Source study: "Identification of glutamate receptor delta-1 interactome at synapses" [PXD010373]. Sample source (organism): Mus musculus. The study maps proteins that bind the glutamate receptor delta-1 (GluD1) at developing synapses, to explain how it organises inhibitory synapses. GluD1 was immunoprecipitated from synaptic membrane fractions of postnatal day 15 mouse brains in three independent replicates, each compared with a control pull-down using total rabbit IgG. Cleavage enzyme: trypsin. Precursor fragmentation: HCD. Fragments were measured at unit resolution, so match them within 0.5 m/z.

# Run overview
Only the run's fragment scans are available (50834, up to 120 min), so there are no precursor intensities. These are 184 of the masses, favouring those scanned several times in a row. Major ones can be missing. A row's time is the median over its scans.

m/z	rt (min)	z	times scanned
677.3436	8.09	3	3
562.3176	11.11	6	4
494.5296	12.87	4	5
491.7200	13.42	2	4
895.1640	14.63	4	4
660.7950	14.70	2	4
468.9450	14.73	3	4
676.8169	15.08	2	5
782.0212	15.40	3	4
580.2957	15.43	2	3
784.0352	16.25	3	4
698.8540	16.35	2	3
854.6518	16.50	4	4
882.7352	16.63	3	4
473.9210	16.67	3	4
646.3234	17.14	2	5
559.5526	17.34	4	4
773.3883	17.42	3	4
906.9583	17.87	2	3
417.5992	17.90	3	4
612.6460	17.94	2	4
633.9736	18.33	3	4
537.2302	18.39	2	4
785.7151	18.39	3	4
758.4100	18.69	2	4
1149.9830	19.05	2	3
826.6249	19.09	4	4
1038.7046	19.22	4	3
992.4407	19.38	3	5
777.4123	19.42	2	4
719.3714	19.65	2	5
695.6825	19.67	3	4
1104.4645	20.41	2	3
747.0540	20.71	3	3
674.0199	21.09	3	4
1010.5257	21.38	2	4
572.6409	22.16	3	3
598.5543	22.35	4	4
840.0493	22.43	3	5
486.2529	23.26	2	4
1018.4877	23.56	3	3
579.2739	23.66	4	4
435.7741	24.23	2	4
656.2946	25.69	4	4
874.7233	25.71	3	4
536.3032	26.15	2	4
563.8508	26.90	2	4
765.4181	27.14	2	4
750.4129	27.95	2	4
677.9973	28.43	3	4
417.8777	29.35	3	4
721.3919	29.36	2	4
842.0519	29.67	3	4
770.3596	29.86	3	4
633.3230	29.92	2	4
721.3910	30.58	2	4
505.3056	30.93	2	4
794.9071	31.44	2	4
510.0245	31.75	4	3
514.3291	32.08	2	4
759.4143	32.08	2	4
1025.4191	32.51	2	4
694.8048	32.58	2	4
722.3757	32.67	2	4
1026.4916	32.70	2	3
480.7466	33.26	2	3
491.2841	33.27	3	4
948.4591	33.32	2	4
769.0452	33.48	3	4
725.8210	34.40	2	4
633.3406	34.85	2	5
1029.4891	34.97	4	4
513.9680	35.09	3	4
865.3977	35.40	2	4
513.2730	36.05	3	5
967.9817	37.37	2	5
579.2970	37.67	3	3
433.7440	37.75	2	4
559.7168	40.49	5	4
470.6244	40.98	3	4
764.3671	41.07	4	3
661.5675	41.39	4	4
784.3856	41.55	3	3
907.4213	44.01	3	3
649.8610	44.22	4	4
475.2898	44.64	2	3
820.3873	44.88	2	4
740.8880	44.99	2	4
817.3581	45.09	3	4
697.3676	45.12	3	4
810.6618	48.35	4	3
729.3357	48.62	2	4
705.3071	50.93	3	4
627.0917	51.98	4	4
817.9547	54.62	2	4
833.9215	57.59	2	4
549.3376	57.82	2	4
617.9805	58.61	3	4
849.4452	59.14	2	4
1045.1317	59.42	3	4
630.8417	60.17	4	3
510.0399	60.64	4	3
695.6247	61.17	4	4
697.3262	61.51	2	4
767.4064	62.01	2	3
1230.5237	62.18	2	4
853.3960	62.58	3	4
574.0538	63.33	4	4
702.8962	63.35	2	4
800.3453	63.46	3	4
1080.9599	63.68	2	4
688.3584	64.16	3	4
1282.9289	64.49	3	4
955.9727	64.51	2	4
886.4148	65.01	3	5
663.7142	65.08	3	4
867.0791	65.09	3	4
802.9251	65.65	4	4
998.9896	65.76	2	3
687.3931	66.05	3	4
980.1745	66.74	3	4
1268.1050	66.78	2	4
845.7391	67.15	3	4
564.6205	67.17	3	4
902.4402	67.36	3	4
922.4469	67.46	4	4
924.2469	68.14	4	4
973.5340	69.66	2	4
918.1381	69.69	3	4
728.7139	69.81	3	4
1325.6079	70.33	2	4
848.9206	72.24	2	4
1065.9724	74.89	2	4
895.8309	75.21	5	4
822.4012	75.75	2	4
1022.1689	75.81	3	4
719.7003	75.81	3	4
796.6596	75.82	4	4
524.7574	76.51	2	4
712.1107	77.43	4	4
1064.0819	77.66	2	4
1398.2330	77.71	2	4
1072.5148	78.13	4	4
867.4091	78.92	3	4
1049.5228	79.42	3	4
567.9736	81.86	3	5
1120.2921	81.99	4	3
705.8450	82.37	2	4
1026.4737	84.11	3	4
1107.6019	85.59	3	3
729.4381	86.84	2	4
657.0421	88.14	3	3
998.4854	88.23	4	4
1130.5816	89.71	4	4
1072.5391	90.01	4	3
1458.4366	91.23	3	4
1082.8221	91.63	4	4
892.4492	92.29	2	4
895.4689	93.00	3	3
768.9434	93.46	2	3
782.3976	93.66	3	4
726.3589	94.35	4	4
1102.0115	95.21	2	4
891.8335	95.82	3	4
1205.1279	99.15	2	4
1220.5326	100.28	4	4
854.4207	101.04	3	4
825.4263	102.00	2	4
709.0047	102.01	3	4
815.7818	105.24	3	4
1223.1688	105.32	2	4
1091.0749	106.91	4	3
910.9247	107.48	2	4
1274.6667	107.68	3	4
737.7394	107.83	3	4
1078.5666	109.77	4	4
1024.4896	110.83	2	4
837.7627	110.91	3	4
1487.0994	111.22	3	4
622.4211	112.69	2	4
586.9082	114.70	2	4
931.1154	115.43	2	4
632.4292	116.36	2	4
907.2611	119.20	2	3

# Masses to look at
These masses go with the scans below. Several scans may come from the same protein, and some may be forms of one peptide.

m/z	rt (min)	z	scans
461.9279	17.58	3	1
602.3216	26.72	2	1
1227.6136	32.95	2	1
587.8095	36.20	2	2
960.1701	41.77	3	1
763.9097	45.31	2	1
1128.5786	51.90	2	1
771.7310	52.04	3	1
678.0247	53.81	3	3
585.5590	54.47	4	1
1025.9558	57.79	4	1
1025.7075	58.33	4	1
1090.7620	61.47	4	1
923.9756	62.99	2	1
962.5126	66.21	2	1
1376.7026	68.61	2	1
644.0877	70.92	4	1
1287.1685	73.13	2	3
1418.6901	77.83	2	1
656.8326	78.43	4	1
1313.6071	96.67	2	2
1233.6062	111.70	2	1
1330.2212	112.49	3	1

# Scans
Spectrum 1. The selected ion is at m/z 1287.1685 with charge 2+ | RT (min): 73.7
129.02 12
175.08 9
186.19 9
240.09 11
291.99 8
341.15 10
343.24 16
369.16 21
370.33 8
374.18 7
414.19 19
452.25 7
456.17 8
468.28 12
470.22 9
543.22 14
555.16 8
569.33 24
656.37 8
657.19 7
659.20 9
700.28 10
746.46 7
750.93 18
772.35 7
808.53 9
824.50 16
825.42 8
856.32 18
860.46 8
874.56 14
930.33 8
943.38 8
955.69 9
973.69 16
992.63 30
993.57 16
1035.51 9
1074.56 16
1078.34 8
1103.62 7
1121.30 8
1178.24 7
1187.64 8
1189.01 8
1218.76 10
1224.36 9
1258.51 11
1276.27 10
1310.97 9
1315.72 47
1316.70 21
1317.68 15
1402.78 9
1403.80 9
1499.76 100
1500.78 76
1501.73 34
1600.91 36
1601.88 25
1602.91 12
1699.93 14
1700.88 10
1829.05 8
Marked peaks:
- 175.08: y1
- 343.24: y3
- 414.19: y4
- 543.22: y5
- 656.37: y6 or b7-18
- 824.50: y8
- 825.42: y8 isotope
- 856.32: b9-18
- 874.56: b9
- 973.69: b10
- 992.63: y10
- 993.57: y10 isotope
- 1074.56: b11
- 1078.34: y22^2
- 1103.62: y11-18
- 1218.76: y12
- 1315.72: y13
- 1316.70: y13 isotope
- 1402.78: y14
- 1403.80: y14 isotope
- 1499.76: y15
- 1500.78: y15 isotope
- 1600.91: y16
- 1601.88: y16 isotope
- 1699.93: y17
- 1700.88: y17 isotope
- 1829.05: y18
Best candidate: LFGTSPAAEVTPSPPEPAPALEAPAR (prob. 0.99)

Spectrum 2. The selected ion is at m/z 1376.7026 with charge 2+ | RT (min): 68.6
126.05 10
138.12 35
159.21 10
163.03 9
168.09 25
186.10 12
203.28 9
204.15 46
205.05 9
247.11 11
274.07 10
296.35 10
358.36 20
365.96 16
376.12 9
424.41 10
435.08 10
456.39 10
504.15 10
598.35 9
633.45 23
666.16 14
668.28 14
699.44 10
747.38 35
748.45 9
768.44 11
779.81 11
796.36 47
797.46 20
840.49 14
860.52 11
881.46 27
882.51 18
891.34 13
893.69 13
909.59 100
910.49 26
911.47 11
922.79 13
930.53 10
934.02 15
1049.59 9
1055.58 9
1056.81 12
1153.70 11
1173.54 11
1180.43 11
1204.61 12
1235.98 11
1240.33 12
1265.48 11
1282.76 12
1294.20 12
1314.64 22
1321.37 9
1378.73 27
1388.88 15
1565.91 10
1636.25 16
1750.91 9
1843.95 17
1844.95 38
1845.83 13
Marked peaks:
- 159.21: imm(W)
- 358.36: b3-17
- 424.41: y3
- 504.15: b4
- 633.45: b5
- 747.38: y5
- 748.45: y5 isotope
- 768.44: a6
- 796.36: b6
- 797.46: b6 isotope
- 860.52: y6
- 881.46: a7
- 891.34: b7-18
- 909.59: b7
- 910.49: b7 isotope
- 922.79: y15^2
- 930.53: y7-17
- 1388.88: y11
- 1843.95: y15
Best candidate: KFVEEYIPTQEIQVTSIHWNYK (prob. 0.90)

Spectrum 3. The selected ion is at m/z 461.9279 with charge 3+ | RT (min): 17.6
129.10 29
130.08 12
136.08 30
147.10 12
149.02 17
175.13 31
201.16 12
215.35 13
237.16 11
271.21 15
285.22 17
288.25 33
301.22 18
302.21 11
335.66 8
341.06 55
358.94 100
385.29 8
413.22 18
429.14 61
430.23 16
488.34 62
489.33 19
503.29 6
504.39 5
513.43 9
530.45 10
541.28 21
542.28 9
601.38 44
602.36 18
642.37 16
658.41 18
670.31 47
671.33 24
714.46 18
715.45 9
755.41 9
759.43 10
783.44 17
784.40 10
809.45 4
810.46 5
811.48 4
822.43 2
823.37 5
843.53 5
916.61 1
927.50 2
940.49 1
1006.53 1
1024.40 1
Marked peaks:
- 175.13: y1
- 201.16: b2
- 215.35: b4^2
- 237.16: y4^2
- 271.21: y2-17
- 288.25: y2
- 301.22: y6^2
- 335.66: b7^2
- 429.14: b4
- 430.23: b4 isotope
- 513.43: b11^2
- 530.45: y5
- 601.38: y6
- 602.36: y6 isotope
- 670.31: b7
- 671.33: b7 isotope
- 714.46: y7
- 715.45: y7 isotope
- 783.44: b8
- 784.40: b8 isotope
Best candidate: SLNNIAGLAGNALR (prob. 0.99)

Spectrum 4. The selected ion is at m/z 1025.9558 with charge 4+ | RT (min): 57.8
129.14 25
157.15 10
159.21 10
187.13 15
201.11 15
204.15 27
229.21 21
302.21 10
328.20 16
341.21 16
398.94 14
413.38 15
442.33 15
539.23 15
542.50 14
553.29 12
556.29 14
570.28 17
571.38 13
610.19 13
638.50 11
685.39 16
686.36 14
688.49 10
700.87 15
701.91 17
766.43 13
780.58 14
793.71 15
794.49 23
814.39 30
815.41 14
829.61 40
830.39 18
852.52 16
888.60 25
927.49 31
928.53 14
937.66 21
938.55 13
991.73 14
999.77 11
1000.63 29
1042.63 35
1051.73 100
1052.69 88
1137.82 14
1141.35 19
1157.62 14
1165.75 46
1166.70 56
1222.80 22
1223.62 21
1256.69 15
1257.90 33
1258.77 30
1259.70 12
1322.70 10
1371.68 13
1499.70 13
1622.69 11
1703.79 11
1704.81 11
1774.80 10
Marked peaks:
- 129.14: a2 or y1-18
- 157.15: b2
- 187.13: y2-17
- 204.15: y2
- 328.20: a4
- 341.21: y3
- 413.38: b5
- 442.33: y4
- 542.50: b11^2
- 553.29: y5-17
- 570.28: y5
- 638.50: b7
- 685.39: y6
- 700.87: b14^2
- 766.43: b8
- 814.39: y7
- 815.41: y7 isotope
- 829.61: b17^2
- 852.52: y15^2
- 927.49: y8
- 928.53: y8 isotope
- 937.66: y17^2
- 1042.63: y9
- 1051.73: y19^2
- 1165.75: y22^2
- 1256.69: y11
- 1257.90: y24^2
- 1371.68: y12
- 1499.70: y13
- 1703.79: y15
- 1704.81: y15 isotope
- 1774.80: y16
Best candidate: VGAKGPQQDSDSDDGEALGGNPMVAGFQDDVDIEDQTHGK at M+1 (prob. 0.65) or VGAKGPQQDSDSDDGEALGGN[Deamidated]PMVAGFQDDVDIEDQTHGK (prob. 0.20) or anything else (prob. 0.15)

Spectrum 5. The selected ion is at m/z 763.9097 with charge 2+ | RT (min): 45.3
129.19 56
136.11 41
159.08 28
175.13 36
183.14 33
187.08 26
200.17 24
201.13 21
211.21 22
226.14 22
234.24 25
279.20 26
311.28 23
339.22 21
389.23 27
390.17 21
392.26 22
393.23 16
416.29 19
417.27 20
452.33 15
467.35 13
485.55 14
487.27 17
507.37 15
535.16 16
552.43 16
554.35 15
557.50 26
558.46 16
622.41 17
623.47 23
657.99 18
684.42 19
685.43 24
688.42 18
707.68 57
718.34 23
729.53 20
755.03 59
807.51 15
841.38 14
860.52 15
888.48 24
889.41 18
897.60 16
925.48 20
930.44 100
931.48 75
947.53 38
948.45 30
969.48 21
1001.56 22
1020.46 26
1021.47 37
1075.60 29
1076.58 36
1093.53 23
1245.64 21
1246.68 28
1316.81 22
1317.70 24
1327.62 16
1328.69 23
Marked peaks:
- 175.13: y1
- 183.14: a2
- 211.21: b2
- 311.28: a4
- 339.22: b4
- 416.29: y3
- 452.33: b5
- 487.27: y4
- 552.43: a6
- 623.47: y11^2
- 707.68: y13^2
- 729.53: y6
- 755.03: precursor-18^2
- 860.52: y7
- 930.44: y8-17
- 931.48: y8-17 isotope
- 947.53: y8
- 1075.60: y9
- 1093.53: b11-18
- 1245.64: y11
- 1316.81: y12
Best candidate: IPAGLQSMNQALQR (prob. 0.99)

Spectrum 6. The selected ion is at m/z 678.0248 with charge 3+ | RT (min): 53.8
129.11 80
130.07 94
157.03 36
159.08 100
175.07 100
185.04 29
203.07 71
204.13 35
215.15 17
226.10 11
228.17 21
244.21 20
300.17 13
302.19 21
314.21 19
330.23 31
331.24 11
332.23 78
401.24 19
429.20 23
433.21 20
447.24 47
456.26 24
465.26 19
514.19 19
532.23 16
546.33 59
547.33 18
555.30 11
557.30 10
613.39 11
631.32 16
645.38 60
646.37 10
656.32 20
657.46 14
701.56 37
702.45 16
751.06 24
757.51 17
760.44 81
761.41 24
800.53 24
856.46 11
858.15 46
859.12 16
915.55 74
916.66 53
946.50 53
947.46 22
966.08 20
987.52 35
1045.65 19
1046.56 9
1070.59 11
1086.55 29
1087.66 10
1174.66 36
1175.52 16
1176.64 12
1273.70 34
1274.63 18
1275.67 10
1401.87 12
Marked peaks:
- 129.11: y1-18
- 130.07: y1-17
- 159.08: imm(W)
- 175.07: a2
- 185.04: b2-18
- 203.07: b2
- 204.13: y2
- 300.17: b3-18
- 314.21: y3-18
- 332.23: y3
- 429.20: y4-18
- 433.21: b4
- 447.24: y4
- 514.19: b5-18
- 532.23: b5
- 546.33: y5
- 547.33: y5 isotope
- 631.32: b6
- 645.38: y6
- 646.37: y6 isotope
- 701.56: y12^2
- 751.06: y13^2
- 760.44: y7
- 761.41: y7 isotope
- 800.53: y14^2
- 858.15: y15^2
- 915.55: y16^2
- 946.50: y8
- 947.46: y8 isotope
- 966.08: y17^2
- 987.52: b9
- 1045.65: y9
- 1046.56: y9 isotope
- 1086.55: b10
- 1087.66: b10 isotope
- 1174.66: y10
- 1175.52: y10 isotope
- 1273.70: y11
- 1274.63: y11 isotope
- 1401.87: y12
Best candidate: TTDDVVKVEVWDVVDKGK (prob. 0.99)

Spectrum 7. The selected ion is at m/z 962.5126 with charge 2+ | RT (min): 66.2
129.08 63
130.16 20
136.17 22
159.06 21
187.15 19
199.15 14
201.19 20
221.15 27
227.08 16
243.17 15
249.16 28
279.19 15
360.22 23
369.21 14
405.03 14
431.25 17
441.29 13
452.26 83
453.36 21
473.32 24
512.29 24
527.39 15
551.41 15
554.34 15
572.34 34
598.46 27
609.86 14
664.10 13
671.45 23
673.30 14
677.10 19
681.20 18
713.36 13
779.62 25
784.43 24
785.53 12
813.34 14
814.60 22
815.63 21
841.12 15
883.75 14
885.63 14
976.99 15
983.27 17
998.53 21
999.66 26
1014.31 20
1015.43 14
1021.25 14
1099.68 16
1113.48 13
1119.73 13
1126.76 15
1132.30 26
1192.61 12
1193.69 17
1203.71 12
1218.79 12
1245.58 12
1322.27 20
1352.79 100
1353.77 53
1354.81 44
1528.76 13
Marked peaks:
- 201.19: b2
- 360.22: y3
- 473.32: y4
- 554.34: y5-18 or b6-18
- 572.34: y5 or b6
- 671.45: y6
- 677.10: y12^2
- 784.43: y7
- 785.53: y7 isotope
- 998.53: y9
- 1126.76: y10
- 1352.79: y12
- 1353.77: y12 isotope
Best candidate: LSENGAPEQDVLVVIGQR (prob. 0.99)

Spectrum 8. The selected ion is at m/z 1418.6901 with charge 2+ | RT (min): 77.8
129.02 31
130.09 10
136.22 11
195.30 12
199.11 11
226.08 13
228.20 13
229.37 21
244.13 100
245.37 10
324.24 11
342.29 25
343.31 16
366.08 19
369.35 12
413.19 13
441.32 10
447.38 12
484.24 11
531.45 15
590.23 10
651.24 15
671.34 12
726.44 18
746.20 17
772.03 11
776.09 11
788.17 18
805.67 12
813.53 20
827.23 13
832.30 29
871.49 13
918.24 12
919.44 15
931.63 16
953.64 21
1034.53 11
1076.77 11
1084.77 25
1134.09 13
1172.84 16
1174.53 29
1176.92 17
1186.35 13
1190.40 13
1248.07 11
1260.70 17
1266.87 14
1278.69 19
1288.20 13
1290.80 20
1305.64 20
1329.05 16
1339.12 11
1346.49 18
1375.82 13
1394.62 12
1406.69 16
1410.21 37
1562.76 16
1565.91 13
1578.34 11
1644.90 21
Marked peaks:
- 129.02: y1-18
- 226.08: y2-18
- 228.20: b2
- 244.13: y2
- 324.24: b3-18
- 342.29: b3
- 413.19: a4 or y4-17
- 441.32: b4
- 531.45: y5
- 832.30: b7
- 871.49: y8-17
- 931.63: b8
- 1260.70: y11-18
- 1278.69: y11
Best candidate: VQNVEDFVPEDGLDRSFLEDTSVPK at M+1 (prob. 0.90)

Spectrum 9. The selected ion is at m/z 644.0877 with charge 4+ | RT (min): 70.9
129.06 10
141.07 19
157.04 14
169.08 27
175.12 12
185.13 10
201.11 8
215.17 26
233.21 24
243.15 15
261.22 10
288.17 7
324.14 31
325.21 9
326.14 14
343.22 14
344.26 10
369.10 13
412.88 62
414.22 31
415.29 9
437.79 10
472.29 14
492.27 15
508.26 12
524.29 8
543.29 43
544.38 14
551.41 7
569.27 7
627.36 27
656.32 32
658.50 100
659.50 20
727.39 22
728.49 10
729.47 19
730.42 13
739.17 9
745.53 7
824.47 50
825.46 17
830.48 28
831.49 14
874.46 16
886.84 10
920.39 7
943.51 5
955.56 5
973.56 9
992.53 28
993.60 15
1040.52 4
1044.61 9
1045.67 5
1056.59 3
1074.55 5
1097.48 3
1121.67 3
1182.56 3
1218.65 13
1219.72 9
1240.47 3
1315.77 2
The same neutral mass as scan 1, in a different charge state, but 3 min earlier. Shared peaks include scan 1's y1, y3, y4, y5, y8, y10, y12 and y13.
Marked peaks:
- 157.04: y1-18
- 175.12: y1
- 233.21: a2
- 243.15: b2-18
- 261.22: b2
- 326.14: y3-17
- 343.22: y3
- 412.88: y8^2
- 414.22: y4
- 415.29: y4 isotope
- 437.79: b9^2
- 543.29: y5
- 544.38: y5 isotope
- 656.32: y6
- 658.50: y13^2
- 727.39: y7
- 728.49: y7 isotope
- 745.53: b8
- 824.47: y8
- 825.46: y8 isotope
- 874.46: b9
- 955.56: b10-18
- 973.56: b10
- 992.53: y10
- 993.60: y10 isotope
- 1056.59: b11-18
- 1074.55: b11
- 1121.67: y11
- 1218.65: y12
- 1219.72: y12 isotope
- 1315.77: y13
Best candidate: LFGTSPAAEVTPSPPEPAPALEAPAR (prob. 0.99)

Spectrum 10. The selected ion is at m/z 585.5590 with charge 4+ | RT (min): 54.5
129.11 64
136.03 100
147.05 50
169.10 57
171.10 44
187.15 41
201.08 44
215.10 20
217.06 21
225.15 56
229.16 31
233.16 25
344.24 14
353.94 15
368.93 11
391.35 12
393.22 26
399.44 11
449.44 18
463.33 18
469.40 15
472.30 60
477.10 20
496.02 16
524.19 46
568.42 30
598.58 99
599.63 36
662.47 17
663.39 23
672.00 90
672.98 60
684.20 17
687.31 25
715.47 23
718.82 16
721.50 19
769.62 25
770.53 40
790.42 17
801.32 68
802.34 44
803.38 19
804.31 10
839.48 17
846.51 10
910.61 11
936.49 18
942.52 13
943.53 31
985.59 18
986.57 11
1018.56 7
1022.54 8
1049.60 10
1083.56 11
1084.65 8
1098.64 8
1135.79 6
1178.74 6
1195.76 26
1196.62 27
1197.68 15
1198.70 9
Marked peaks:
- 129.11: y1-18
- 136.03: imm(Y)
- 147.05: y1
- 225.15: b2
- 344.24: b6^2
- 391.35: y3
- 393.22: b4
- 399.44: y10^3
- 524.19: b5
- 598.58: y10^2
- 672.00: y11^2
- 687.31: b6
- 721.50: y12^2
- 801.32: b7
- 802.34: b7 isotope
- 985.59: y8
- 986.57: y8 isotope
- 1098.64: y9
- 1178.74: y10-17
- 1195.76: y10
Best candidate: SHPAMYNPVFPINNRPIMIK (prob. 0.99)

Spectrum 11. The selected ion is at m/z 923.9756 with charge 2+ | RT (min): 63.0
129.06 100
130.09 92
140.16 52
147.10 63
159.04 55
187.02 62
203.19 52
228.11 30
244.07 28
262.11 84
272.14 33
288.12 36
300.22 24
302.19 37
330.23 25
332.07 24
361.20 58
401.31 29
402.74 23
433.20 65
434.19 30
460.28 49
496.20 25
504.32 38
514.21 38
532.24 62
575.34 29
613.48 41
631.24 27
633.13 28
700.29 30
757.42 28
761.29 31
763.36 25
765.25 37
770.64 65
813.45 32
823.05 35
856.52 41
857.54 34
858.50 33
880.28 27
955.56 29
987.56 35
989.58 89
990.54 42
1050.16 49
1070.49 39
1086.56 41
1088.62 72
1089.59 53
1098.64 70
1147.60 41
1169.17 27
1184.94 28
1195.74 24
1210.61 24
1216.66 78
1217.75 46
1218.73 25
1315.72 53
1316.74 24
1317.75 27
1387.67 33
Relative to scan 6, this peptide measures about 185.12 Da lighter. The peaks in common include scan 6's b2, b4, b5, b6, b9 and b10. Shifted by that mass: that scan's y3 to 147.10 (y1 here), y4 to 262.11 (y2 here), y5 to 361.20 (y3 here), y6 to 460.28 (y4 here), y7 to 575.34 (y5 here).
Marked peaks:
- 129.06: y1-18
- 147.10: y1
- 159.04: imm(W)
- 203.19: b2
- 244.07: y2-18
- 262.11: y2
- 300.22: b3-18
- 361.20: y3
- 433.20: b4
- 460.28: y4
- 514.21: b5-18
- 532.24: b5
- 575.34: y5
- 631.24: b6
- 761.29: y6
- 823.05: y14^2
- 987.56: b9
- 989.58: y8
- 990.54: y8 isotope
- 1086.56: b10
- 1088.62: y9
- 1089.59: y9 isotope
- 1216.66: y10
- 1217.75: y10 isotope
- 1315.72: y11
- 1316.74: y11 isotope
- 1387.67: b12
Best candidate: TTDDVVKVEVWDVVDK (prob. 0.99)

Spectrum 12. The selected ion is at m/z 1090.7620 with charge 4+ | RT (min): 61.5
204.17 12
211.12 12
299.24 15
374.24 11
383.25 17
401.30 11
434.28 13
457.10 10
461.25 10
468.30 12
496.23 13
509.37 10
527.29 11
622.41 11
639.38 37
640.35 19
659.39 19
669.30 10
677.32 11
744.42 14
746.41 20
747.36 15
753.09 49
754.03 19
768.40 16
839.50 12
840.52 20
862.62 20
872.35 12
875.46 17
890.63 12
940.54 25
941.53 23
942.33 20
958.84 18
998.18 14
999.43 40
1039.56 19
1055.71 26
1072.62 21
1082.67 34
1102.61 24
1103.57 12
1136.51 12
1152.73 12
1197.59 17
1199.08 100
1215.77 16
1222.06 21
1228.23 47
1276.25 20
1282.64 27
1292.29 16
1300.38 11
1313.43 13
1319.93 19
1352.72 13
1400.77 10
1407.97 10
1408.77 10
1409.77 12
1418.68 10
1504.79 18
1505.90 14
Marked peaks: no assignments
Best candidate: unknown

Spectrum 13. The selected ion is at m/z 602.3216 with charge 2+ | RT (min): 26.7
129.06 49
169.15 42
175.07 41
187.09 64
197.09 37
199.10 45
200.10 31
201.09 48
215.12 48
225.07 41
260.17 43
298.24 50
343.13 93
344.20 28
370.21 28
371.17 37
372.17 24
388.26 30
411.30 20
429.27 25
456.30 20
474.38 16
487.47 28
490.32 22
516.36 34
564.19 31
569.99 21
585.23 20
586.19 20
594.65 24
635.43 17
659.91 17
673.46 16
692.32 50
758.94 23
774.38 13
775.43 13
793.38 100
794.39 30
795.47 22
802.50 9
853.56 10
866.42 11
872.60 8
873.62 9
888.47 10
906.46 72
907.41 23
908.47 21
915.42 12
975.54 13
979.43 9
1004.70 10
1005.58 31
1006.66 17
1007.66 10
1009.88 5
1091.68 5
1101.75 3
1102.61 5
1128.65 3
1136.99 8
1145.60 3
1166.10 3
Marked peaks: no assignments
Best candidate: not identified

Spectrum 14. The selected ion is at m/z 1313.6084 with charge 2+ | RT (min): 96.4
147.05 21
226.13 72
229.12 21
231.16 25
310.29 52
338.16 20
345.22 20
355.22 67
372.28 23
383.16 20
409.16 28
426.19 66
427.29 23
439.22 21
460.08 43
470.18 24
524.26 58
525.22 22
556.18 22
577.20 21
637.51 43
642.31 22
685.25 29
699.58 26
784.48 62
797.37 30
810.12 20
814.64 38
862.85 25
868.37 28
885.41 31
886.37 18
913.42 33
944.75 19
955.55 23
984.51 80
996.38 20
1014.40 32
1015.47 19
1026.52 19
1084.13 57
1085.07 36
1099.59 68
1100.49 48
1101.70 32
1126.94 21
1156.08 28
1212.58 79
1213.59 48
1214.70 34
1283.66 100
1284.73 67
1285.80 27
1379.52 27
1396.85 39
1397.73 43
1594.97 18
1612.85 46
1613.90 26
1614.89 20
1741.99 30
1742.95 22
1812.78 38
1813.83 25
Marked peaks:
- 147.05: y1
- 231.16: b2
- 310.29: y2
- 345.22: b3
- 409.16: y3
- 460.08: b4
- 524.26: y4
- 525.22: y4 isotope
- 637.51: y5
- 642.31: y11^2
- 685.25: b6
- 784.48: y6
- 797.37: b7-17
- 814.64: b7
- 868.37: b8-17
- 885.41: b8
- 886.37: b8 isotope
- 913.42: y7
- 984.51: y8
- 996.38: b9-18
- 1014.40: b9
- 1015.47: b9 isotope
- 1026.52: y18-18^2
- 1084.13: y19^2
- 1099.59: y9
- 1100.49: y9 isotope
- 1212.58: y10
- 1213.59: y10 isotope
- 1283.66: y11
- 1284.73: y11 isotope
- 1396.85: y12
- 1594.97: y14-18
- 1612.85: y14
- 1613.90: y14 isotope
- 1741.99: y15
- 1742.95: y15 isotope
- 1812.78: y16
- 1813.83: y16 isotope
Best candidate: TENDPQEAESELALDAEFLDVYK (prob. 0.99)

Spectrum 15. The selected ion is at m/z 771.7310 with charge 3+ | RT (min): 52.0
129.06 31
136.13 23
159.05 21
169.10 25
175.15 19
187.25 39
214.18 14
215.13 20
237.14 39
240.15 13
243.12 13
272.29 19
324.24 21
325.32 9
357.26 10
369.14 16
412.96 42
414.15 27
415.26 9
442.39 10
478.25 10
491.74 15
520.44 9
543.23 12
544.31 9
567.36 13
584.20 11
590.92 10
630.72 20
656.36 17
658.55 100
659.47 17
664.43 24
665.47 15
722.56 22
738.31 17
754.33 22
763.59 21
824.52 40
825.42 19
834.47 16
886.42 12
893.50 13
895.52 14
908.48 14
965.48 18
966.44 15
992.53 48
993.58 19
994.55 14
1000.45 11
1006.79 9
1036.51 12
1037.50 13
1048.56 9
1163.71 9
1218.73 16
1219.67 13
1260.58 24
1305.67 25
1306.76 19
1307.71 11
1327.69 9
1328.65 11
Against scan 9, the neutral mass is about 260.15 Da lighter. Shared peaks include that scan's y1, y5, y6, y8, y8^2, y10, y12 and y13^2.
Marked peaks:
- 159.05: b2
- 175.15: y1
- 272.29: y5^2
- 412.96: y8^2
- 543.23: y5
- 656.36: y6
- 658.55: y13^2
- 824.52: y8
- 825.42: y8 isotope
- 886.42: b19^2
- 893.50: b10-18
- 895.52: y9
- 992.53: y10
- 993.58: y10 isotope
- 1218.73: y12
- 1219.67: y12 isotope
Best candidate: GTSPAAEVTPSPPEPAPALEAPAR (prob. 0.90)

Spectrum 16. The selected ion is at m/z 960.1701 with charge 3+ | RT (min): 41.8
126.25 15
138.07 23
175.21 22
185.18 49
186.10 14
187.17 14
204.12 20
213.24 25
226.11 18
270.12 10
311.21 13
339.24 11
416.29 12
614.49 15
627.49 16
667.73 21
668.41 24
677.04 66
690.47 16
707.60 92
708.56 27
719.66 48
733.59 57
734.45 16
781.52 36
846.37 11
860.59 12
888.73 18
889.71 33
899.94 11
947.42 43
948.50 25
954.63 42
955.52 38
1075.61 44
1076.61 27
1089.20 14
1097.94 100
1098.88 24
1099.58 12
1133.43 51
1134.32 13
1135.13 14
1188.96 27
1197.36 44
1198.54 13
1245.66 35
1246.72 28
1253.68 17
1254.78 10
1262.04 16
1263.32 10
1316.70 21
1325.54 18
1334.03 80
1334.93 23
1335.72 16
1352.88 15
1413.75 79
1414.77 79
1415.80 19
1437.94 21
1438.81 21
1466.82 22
Against scan 5, this peptide measures about 1351.68 Da heavier. Recurring here: scan 5's y1, y3, y7, y8, y9, y11, y12 and y13^2.
Marked peaks:
- 175.21: y1
- 185.18: a2
- 213.24: b2
- 270.12: b3
- 339.24: b4-18
- 416.29: y3
- 677.04: b13^2
- 707.60: y13^2
- 733.59: b14^2
- 846.37: b17^2
- 860.59: y7
- 889.71: y25^3
- 947.42: y8
- 948.50: y8 isotope
- 1075.61: y9
- 1076.61: y9 isotope
- 1097.94: y20^2
- 1133.43: y21^2
- 1197.36: y22^2
- 1245.66: y11
- 1246.72: y11 isotope
- 1262.04: y23^2
- 1316.70: y12
- 1334.03: y25^2
- 1352.88: b26^2 or b13
- 1413.75: y13
- 1414.77: y13 isotope
Best candidate: LVGSEQAPGRDKNIPAGLQSMNQALQR (prob. 0.99)

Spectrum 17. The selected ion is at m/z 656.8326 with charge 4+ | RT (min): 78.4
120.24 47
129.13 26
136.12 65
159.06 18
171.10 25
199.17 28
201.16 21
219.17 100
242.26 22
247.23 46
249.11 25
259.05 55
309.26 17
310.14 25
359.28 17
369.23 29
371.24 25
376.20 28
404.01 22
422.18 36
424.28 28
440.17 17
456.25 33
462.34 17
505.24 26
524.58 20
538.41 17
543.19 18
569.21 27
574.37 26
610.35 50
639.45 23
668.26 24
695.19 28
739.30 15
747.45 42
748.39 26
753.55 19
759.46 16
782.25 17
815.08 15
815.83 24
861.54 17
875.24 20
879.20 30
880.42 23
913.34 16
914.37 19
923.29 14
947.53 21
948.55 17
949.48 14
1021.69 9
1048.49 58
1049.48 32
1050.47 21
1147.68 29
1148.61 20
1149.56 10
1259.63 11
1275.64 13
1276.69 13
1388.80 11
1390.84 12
Compared with scan 2, this peptide measures about 128.09 Da lighter. Recurring here: scan 2's y3, y5 and y11. Moved by the same mass: scan 2's b4 to 376.20 (b3 here), b5 to 505.24 (b4 here), b6 to 668.26 (b5 here).
Marked peaks:
- 120.24: imm(F)
- 129.13: y1-18
- 136.12: imm(Y)
- 159.06: imm(W)
- 219.17: a2
- 247.23: b2
- 310.14: y2
- 376.20: b3
- 424.28: y3
- 505.24: b4
- 574.37: y9^2
- 610.35: y4
- 668.26: b5
- 695.19: y11^2
- 739.30: b12^2
- 747.45: y5
- 748.39: y5 isotope
- 759.46: y12^2
- 947.53: y7
- 1048.49: y8
- 1049.48: y8 isotope
- 1147.68: y9
- 1148.61: y9 isotope
- 1275.64: y10
- 1276.69: y10 isotope
- 1388.80: y11
Best candidate: FVEEYIPTQEIQVTSIHWNYK (prob. 0.99)

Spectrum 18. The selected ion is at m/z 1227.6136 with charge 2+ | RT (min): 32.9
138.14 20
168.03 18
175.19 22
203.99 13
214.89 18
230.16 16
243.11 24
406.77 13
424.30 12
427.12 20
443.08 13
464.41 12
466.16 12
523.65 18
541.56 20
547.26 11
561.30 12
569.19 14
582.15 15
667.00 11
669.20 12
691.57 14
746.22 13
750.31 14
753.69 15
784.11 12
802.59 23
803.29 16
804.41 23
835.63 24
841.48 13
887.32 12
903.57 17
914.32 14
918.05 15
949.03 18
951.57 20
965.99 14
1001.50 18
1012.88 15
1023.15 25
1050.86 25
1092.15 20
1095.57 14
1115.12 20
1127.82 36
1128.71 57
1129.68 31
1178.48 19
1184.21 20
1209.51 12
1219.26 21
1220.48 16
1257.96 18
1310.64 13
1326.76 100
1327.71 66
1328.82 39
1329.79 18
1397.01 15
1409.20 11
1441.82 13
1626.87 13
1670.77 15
Marked peaks:
- 175.19: y1
- 424.30: b4-17
- 561.30: y4
- 582.15: b6-17
- 803.29: y6
- 1001.50: y8
- 1127.82: b11
- 1128.71: y20^2
- 1178.48: y21^2
- 1310.64: y11-17
- 1327.71: y11
- 1328.82: y11 isotope
- 1670.77: y14
Best candidate: VVNQGTGKDLDPN[Deamidated]NVVIEQEER (prob. 0.40) or VVNQGTGKDLDPNN[Deamidated]VVIEQEER (prob. 0.30) or anything else (prob. 0.30)

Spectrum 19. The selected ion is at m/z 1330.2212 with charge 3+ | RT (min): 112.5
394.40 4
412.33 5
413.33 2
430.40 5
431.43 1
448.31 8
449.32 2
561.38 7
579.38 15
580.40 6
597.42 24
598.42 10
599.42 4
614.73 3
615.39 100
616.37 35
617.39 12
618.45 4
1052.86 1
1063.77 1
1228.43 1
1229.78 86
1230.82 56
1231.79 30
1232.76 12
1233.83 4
Marked peaks: no assignments
Best candidate: no reliable match

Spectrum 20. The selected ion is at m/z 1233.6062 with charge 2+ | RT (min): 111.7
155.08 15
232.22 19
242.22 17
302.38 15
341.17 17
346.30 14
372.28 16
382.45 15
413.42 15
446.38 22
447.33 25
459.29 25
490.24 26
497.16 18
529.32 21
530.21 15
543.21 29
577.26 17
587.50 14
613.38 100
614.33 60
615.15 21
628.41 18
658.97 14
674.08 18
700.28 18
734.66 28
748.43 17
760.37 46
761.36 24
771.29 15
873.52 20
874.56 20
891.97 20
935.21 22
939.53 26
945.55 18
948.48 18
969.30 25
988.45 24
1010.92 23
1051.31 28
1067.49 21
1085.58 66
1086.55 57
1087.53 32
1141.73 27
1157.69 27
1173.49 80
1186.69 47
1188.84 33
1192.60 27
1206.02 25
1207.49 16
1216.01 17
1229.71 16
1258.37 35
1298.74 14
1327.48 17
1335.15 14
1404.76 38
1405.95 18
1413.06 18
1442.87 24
Marked peaks:
- 346.30: y3
- 459.29: y4
- 760.37: y7
- 761.36: y7 isotope
- 873.52: y8
- 988.45: y9
- 1085.58: y10
- 1086.55: y10 isotope
- 1186.69: y11
- 1404.76: y13
- 1405.95: y13 isotope
Best candidate: ASAGAMEVMDVFATPDLPGFLQAK (prob. 0.90)

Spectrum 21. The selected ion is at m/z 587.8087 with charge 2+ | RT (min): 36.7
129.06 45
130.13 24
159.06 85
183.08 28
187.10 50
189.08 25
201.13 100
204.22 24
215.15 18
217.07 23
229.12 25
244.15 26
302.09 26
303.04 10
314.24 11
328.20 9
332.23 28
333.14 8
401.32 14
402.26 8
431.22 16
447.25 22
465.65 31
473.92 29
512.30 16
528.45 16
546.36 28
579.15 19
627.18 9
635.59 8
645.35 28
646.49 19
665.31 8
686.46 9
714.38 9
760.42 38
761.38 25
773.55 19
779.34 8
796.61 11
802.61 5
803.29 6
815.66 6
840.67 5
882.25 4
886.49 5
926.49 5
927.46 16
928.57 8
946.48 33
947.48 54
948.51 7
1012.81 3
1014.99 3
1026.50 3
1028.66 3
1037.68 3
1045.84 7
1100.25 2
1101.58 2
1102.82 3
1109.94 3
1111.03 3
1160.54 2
Against scan 6, this peptide measures about 857.45 Da lighter. Shared peaks include scan 6's y2, y3, y4, y5, y6, y7 and y8. Moved by the same mass: that scan's b10 to 229.12 (b2 here).
Marked peaks:
- 129.06: y1-18
- 159.06: imm(W)
- 187.10: y2-17
- 201.13: a2
- 204.22: y2
- 229.12: b2
- 314.24: y3-18
- 332.23: y3
- 447.25: y4
- 473.92: y8^2
- 512.30: b4-18
- 546.36: y5
- 579.15: precursor-18^2
- 645.35: y6
- 760.42: y7
- 946.48: y8
Best candidate: EVWDVVDKGK (prob. 0.99)

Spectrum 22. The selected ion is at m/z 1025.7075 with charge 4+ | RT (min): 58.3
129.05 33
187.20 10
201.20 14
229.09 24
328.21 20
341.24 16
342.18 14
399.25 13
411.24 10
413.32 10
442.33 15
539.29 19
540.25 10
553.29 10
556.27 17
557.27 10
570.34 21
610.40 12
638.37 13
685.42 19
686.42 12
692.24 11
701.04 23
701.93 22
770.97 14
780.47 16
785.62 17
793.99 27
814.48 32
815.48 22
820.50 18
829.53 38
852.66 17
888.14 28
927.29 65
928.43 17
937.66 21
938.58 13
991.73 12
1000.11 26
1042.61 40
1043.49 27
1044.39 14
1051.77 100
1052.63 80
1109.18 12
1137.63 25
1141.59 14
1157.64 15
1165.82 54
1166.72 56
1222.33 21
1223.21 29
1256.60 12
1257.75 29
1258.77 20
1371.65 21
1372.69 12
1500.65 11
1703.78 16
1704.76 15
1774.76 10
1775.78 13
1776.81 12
Marked peaks:
- 129.05: a2 or y1-18
- 187.20: y2-17
- 328.21: a4
- 341.24: y3
- 413.32: b5
- 442.33: y4
- 553.29: y5-17
- 570.34: y5
- 610.40: a7
- 638.37: b7
- 685.42: y6
- 701.04: b14^2
- 793.99: b16^2
- 814.48: y7
- 815.48: y7 isotope
- 829.53: b17^2
- 852.66: y15^2
- 888.14: y16^2
- 927.29: y8
- 928.43: y8 isotope
- 937.66: y17^2
- 1000.11: b21^2
- 1042.61: y9
- 1043.49: y9 isotope
- 1051.77: y19^2
- 1141.59: y10
- 1165.82: y22^2
- 1222.33: y23^2
- 1256.60: y11
- 1257.75: y24^2
- 1371.65: y12
- 1372.69: y12 isotope
- 1703.78: y15
- 1704.76: y15 isotope
- 1774.76: y16
- 1775.78: y16 isotope
Best candidate: VGAKGPQQDSDSDDGEALGGNPMVAGFQDDVDIEDQTHGK (prob. 0.99)

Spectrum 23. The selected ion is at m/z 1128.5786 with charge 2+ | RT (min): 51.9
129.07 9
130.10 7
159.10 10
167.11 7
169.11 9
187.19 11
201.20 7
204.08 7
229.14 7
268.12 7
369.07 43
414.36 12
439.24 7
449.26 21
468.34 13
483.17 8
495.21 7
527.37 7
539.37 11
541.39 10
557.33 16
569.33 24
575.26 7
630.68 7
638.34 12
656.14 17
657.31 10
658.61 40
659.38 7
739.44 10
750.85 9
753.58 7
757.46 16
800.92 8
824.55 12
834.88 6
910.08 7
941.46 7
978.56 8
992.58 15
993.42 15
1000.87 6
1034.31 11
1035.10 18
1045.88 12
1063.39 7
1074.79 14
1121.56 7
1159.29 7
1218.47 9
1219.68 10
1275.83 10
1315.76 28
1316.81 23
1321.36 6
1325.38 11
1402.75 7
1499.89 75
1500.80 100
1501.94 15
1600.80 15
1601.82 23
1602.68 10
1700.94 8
Relative to scan 15, this peptide measures about 57.03 Da lighter. Recurring here: that scan's y8, y10 and y13^2.
Marked peaks:
- 229.14: y2-17
- 268.12: b3-18
- 414.36: y4
- 539.37: b6-18
- 557.33: b6
- 638.34: b7-18
- 658.61: y13^2
- 739.44: b8-18
- 757.46: b8
- 824.55: y8
- 941.46: b10
- 992.58: y10
- 1121.56: y11
- 1315.76: y13
- 1316.81: y13 isotope
- 1402.75: y14
- 1499.89: y15
- 1600.80: b17 or y16
Best candidate: TSPAAEVTPSPPEPAPALEAPAR (prob. 0.99)

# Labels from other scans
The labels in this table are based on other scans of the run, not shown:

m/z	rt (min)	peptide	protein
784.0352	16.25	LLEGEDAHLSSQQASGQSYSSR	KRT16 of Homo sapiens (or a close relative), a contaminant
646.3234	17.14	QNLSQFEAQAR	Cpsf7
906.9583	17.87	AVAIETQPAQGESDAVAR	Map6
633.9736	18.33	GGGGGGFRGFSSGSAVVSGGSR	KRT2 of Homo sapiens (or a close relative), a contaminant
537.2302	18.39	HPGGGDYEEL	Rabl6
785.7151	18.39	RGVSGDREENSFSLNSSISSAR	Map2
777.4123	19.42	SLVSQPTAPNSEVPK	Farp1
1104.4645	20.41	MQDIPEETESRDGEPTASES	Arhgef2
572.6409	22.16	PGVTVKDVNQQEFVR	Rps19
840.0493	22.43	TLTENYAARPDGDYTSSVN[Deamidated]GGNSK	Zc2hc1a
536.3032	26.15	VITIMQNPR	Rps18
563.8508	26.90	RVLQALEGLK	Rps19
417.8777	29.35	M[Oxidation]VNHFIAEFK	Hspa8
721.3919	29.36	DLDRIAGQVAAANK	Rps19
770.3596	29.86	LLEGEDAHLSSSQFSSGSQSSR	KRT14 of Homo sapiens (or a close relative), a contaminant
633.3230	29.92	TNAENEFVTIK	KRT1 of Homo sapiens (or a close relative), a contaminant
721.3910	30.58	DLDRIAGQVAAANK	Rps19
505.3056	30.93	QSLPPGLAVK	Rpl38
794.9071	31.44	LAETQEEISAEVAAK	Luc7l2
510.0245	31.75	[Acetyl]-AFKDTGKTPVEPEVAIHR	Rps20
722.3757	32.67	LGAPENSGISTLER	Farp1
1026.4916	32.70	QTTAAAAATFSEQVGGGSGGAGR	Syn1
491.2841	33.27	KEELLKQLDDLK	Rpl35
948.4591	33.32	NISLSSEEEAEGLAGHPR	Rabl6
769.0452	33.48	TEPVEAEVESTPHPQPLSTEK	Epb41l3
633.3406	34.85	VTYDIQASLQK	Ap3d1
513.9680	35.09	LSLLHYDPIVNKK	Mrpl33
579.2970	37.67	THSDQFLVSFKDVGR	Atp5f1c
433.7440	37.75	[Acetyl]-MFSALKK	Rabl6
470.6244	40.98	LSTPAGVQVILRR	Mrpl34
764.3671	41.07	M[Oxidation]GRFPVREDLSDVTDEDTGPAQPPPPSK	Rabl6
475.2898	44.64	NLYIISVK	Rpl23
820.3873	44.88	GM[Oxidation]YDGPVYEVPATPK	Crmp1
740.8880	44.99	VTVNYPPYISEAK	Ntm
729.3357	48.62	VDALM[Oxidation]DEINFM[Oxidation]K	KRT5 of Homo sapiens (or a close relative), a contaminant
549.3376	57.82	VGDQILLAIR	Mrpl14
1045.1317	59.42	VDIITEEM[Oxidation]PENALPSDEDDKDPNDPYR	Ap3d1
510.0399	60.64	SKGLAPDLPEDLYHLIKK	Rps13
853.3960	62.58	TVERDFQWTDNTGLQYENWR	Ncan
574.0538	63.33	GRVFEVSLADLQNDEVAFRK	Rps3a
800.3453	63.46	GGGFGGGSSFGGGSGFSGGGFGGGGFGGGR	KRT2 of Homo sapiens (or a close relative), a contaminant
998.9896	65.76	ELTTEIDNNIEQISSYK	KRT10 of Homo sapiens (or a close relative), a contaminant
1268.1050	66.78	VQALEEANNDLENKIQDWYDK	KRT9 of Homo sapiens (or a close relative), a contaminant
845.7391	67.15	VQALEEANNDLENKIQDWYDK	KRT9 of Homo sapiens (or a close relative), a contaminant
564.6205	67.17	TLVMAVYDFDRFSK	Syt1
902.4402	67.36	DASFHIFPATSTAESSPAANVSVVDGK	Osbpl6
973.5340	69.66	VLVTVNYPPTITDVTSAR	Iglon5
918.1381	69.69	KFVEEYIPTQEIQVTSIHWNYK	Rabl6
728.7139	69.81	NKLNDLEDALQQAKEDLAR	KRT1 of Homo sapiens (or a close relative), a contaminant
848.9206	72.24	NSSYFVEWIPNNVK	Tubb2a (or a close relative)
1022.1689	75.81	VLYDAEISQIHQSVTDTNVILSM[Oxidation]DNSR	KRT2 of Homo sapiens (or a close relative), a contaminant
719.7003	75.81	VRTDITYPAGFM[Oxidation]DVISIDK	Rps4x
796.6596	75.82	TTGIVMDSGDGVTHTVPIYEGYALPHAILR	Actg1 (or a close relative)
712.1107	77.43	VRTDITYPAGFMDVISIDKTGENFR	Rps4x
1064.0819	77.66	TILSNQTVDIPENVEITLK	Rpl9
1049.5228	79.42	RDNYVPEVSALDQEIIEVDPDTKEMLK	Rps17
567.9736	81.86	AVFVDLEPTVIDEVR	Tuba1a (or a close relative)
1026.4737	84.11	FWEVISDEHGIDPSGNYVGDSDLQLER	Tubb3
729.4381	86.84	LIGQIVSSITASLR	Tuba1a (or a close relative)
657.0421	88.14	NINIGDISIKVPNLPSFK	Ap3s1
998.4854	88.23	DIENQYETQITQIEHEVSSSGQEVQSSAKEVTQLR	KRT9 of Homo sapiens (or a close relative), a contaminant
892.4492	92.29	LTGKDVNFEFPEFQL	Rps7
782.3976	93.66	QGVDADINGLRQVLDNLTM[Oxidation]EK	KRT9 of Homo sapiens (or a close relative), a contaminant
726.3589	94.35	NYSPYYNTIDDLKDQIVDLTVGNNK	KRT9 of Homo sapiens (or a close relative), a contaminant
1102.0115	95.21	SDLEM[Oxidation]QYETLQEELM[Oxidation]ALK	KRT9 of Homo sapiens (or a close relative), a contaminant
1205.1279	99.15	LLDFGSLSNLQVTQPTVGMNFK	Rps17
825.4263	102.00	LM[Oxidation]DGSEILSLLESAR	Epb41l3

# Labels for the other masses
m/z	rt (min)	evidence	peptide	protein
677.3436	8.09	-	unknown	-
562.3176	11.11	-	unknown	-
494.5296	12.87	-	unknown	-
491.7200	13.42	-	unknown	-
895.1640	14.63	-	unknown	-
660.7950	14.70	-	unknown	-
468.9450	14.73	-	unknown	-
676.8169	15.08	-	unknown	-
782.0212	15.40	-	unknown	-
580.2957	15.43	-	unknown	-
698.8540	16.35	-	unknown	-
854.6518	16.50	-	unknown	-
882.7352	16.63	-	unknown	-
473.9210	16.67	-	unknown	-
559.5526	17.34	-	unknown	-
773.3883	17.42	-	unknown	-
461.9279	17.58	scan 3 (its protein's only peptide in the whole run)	SLNNIAGLAGNALR	Kcnc2 (rests on one peptide)
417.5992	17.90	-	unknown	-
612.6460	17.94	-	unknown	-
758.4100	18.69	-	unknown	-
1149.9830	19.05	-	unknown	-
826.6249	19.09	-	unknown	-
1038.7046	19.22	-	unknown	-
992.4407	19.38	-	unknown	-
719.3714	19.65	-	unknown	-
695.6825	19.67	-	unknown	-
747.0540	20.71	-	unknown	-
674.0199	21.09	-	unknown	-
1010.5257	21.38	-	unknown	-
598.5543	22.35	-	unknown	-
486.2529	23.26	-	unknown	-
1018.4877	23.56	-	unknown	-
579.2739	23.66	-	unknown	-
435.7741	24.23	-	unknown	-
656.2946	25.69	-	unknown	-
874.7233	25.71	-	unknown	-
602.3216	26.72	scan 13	unknown	-
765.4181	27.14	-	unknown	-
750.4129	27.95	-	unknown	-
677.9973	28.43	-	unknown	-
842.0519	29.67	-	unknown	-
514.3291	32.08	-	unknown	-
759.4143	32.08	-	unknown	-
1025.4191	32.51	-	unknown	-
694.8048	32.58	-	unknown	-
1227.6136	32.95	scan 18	VVNQGTGKDLDPN[Deamidated]NVVIEQEER (only a guess)	Zcchc17, if the peptide is right
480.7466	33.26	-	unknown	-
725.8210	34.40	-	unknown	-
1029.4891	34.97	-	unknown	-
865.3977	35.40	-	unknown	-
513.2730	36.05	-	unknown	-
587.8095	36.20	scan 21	EVWDVVDKGK	Rabl6
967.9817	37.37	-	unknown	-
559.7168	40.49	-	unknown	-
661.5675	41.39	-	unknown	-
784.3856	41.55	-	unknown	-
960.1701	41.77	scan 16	LVGSEQAPGRDKNIPAGLQSMNQALQR	Rabl6
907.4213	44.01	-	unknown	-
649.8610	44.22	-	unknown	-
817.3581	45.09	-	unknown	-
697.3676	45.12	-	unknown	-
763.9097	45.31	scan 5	IPAGLQSMNQALQR	Rabl6
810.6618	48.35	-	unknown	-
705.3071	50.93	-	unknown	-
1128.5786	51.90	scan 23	TSPAAEVTPSPPEPAPALEAPAR	Rabl6
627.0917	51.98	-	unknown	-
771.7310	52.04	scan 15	GTSPAAEVTPSPPEPAPALEAPAR	Rabl6
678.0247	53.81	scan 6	TTDDVVKVEVWDVVDKGK	Rabl6
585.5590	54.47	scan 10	SHPAMYNPVFPINNRPIMIK	Sema3a
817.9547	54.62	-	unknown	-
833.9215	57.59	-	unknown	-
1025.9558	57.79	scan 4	VGAKGPQQDSDSDDGEALGGNPMVAGFQDDVDIEDQTHGK at M+1 (modification uncertain)	Rabl6
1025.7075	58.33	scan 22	VGAKGPQQDSDSDDGEALGGNPMVAGFQDDVDIEDQTHGK	Rabl6
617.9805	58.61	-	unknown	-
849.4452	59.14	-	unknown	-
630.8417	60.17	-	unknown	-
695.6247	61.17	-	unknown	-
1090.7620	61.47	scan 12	unknown	-
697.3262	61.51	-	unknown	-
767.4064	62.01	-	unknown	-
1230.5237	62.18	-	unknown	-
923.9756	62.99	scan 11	TTDDVVKVEVWDVVDK	Rabl6
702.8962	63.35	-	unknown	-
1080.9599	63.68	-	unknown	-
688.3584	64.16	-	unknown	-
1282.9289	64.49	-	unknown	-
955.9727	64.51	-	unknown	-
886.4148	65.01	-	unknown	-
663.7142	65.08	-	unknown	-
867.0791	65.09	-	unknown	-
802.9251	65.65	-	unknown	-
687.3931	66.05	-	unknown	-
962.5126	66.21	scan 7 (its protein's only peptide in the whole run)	LSENGAPEQDVLVVIGQR	Hapln3 (rests on one peptide)
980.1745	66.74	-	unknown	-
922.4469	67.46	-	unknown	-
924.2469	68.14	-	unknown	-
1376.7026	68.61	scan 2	KFVEEYIPTQEIQVTSIHWNYK	Rabl6
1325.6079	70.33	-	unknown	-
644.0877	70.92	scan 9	LFGTSPAAEVTPSPPEPAPALEAPAR	Rabl6
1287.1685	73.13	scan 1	LFGTSPAAEVTPSPPEPAPALEAPAR	Rabl6
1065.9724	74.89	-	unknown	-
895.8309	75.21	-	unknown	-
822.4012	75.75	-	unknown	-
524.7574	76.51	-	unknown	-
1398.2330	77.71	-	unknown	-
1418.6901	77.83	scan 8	VQNVEDFVPEDGLDRSFLEDTSVPK at M+1	Rabl6
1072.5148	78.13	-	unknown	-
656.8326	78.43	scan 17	FVEEYIPTQEIQVTSIHWNYK	Rabl6
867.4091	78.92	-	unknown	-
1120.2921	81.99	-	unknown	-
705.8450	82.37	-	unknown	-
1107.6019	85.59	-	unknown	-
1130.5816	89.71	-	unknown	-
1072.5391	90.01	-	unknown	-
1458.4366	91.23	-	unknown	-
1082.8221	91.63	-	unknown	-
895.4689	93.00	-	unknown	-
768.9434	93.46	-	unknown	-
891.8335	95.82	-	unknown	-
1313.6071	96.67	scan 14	TENDPQEAESELALDAEFLDVYK	Rabl6
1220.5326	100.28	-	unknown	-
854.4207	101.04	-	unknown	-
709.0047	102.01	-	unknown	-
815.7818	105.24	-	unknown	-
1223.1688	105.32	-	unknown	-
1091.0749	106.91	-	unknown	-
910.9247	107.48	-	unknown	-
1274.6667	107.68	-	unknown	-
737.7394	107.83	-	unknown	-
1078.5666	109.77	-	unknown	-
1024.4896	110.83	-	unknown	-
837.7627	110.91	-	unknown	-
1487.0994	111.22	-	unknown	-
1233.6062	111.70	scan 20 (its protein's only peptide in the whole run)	ASAGAMEVMDVFATPDLPGFLQAK	Mrm1 (rests on one peptide)
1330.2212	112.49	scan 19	unknown	-
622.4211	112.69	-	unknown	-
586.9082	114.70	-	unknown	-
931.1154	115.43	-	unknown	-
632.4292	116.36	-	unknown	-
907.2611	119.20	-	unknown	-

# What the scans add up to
- Scans 1, 2, 4, 5, 6, 8, 9, 11, 14, 15, 16, 17, 21, 22 and 23: 13 peptides of Rab-like protein 6 (Rabl6, Q5U3K5). These scans cover residues 8-34, 67-106, 116-138, 373-423 and 427-466 of its 725 residues.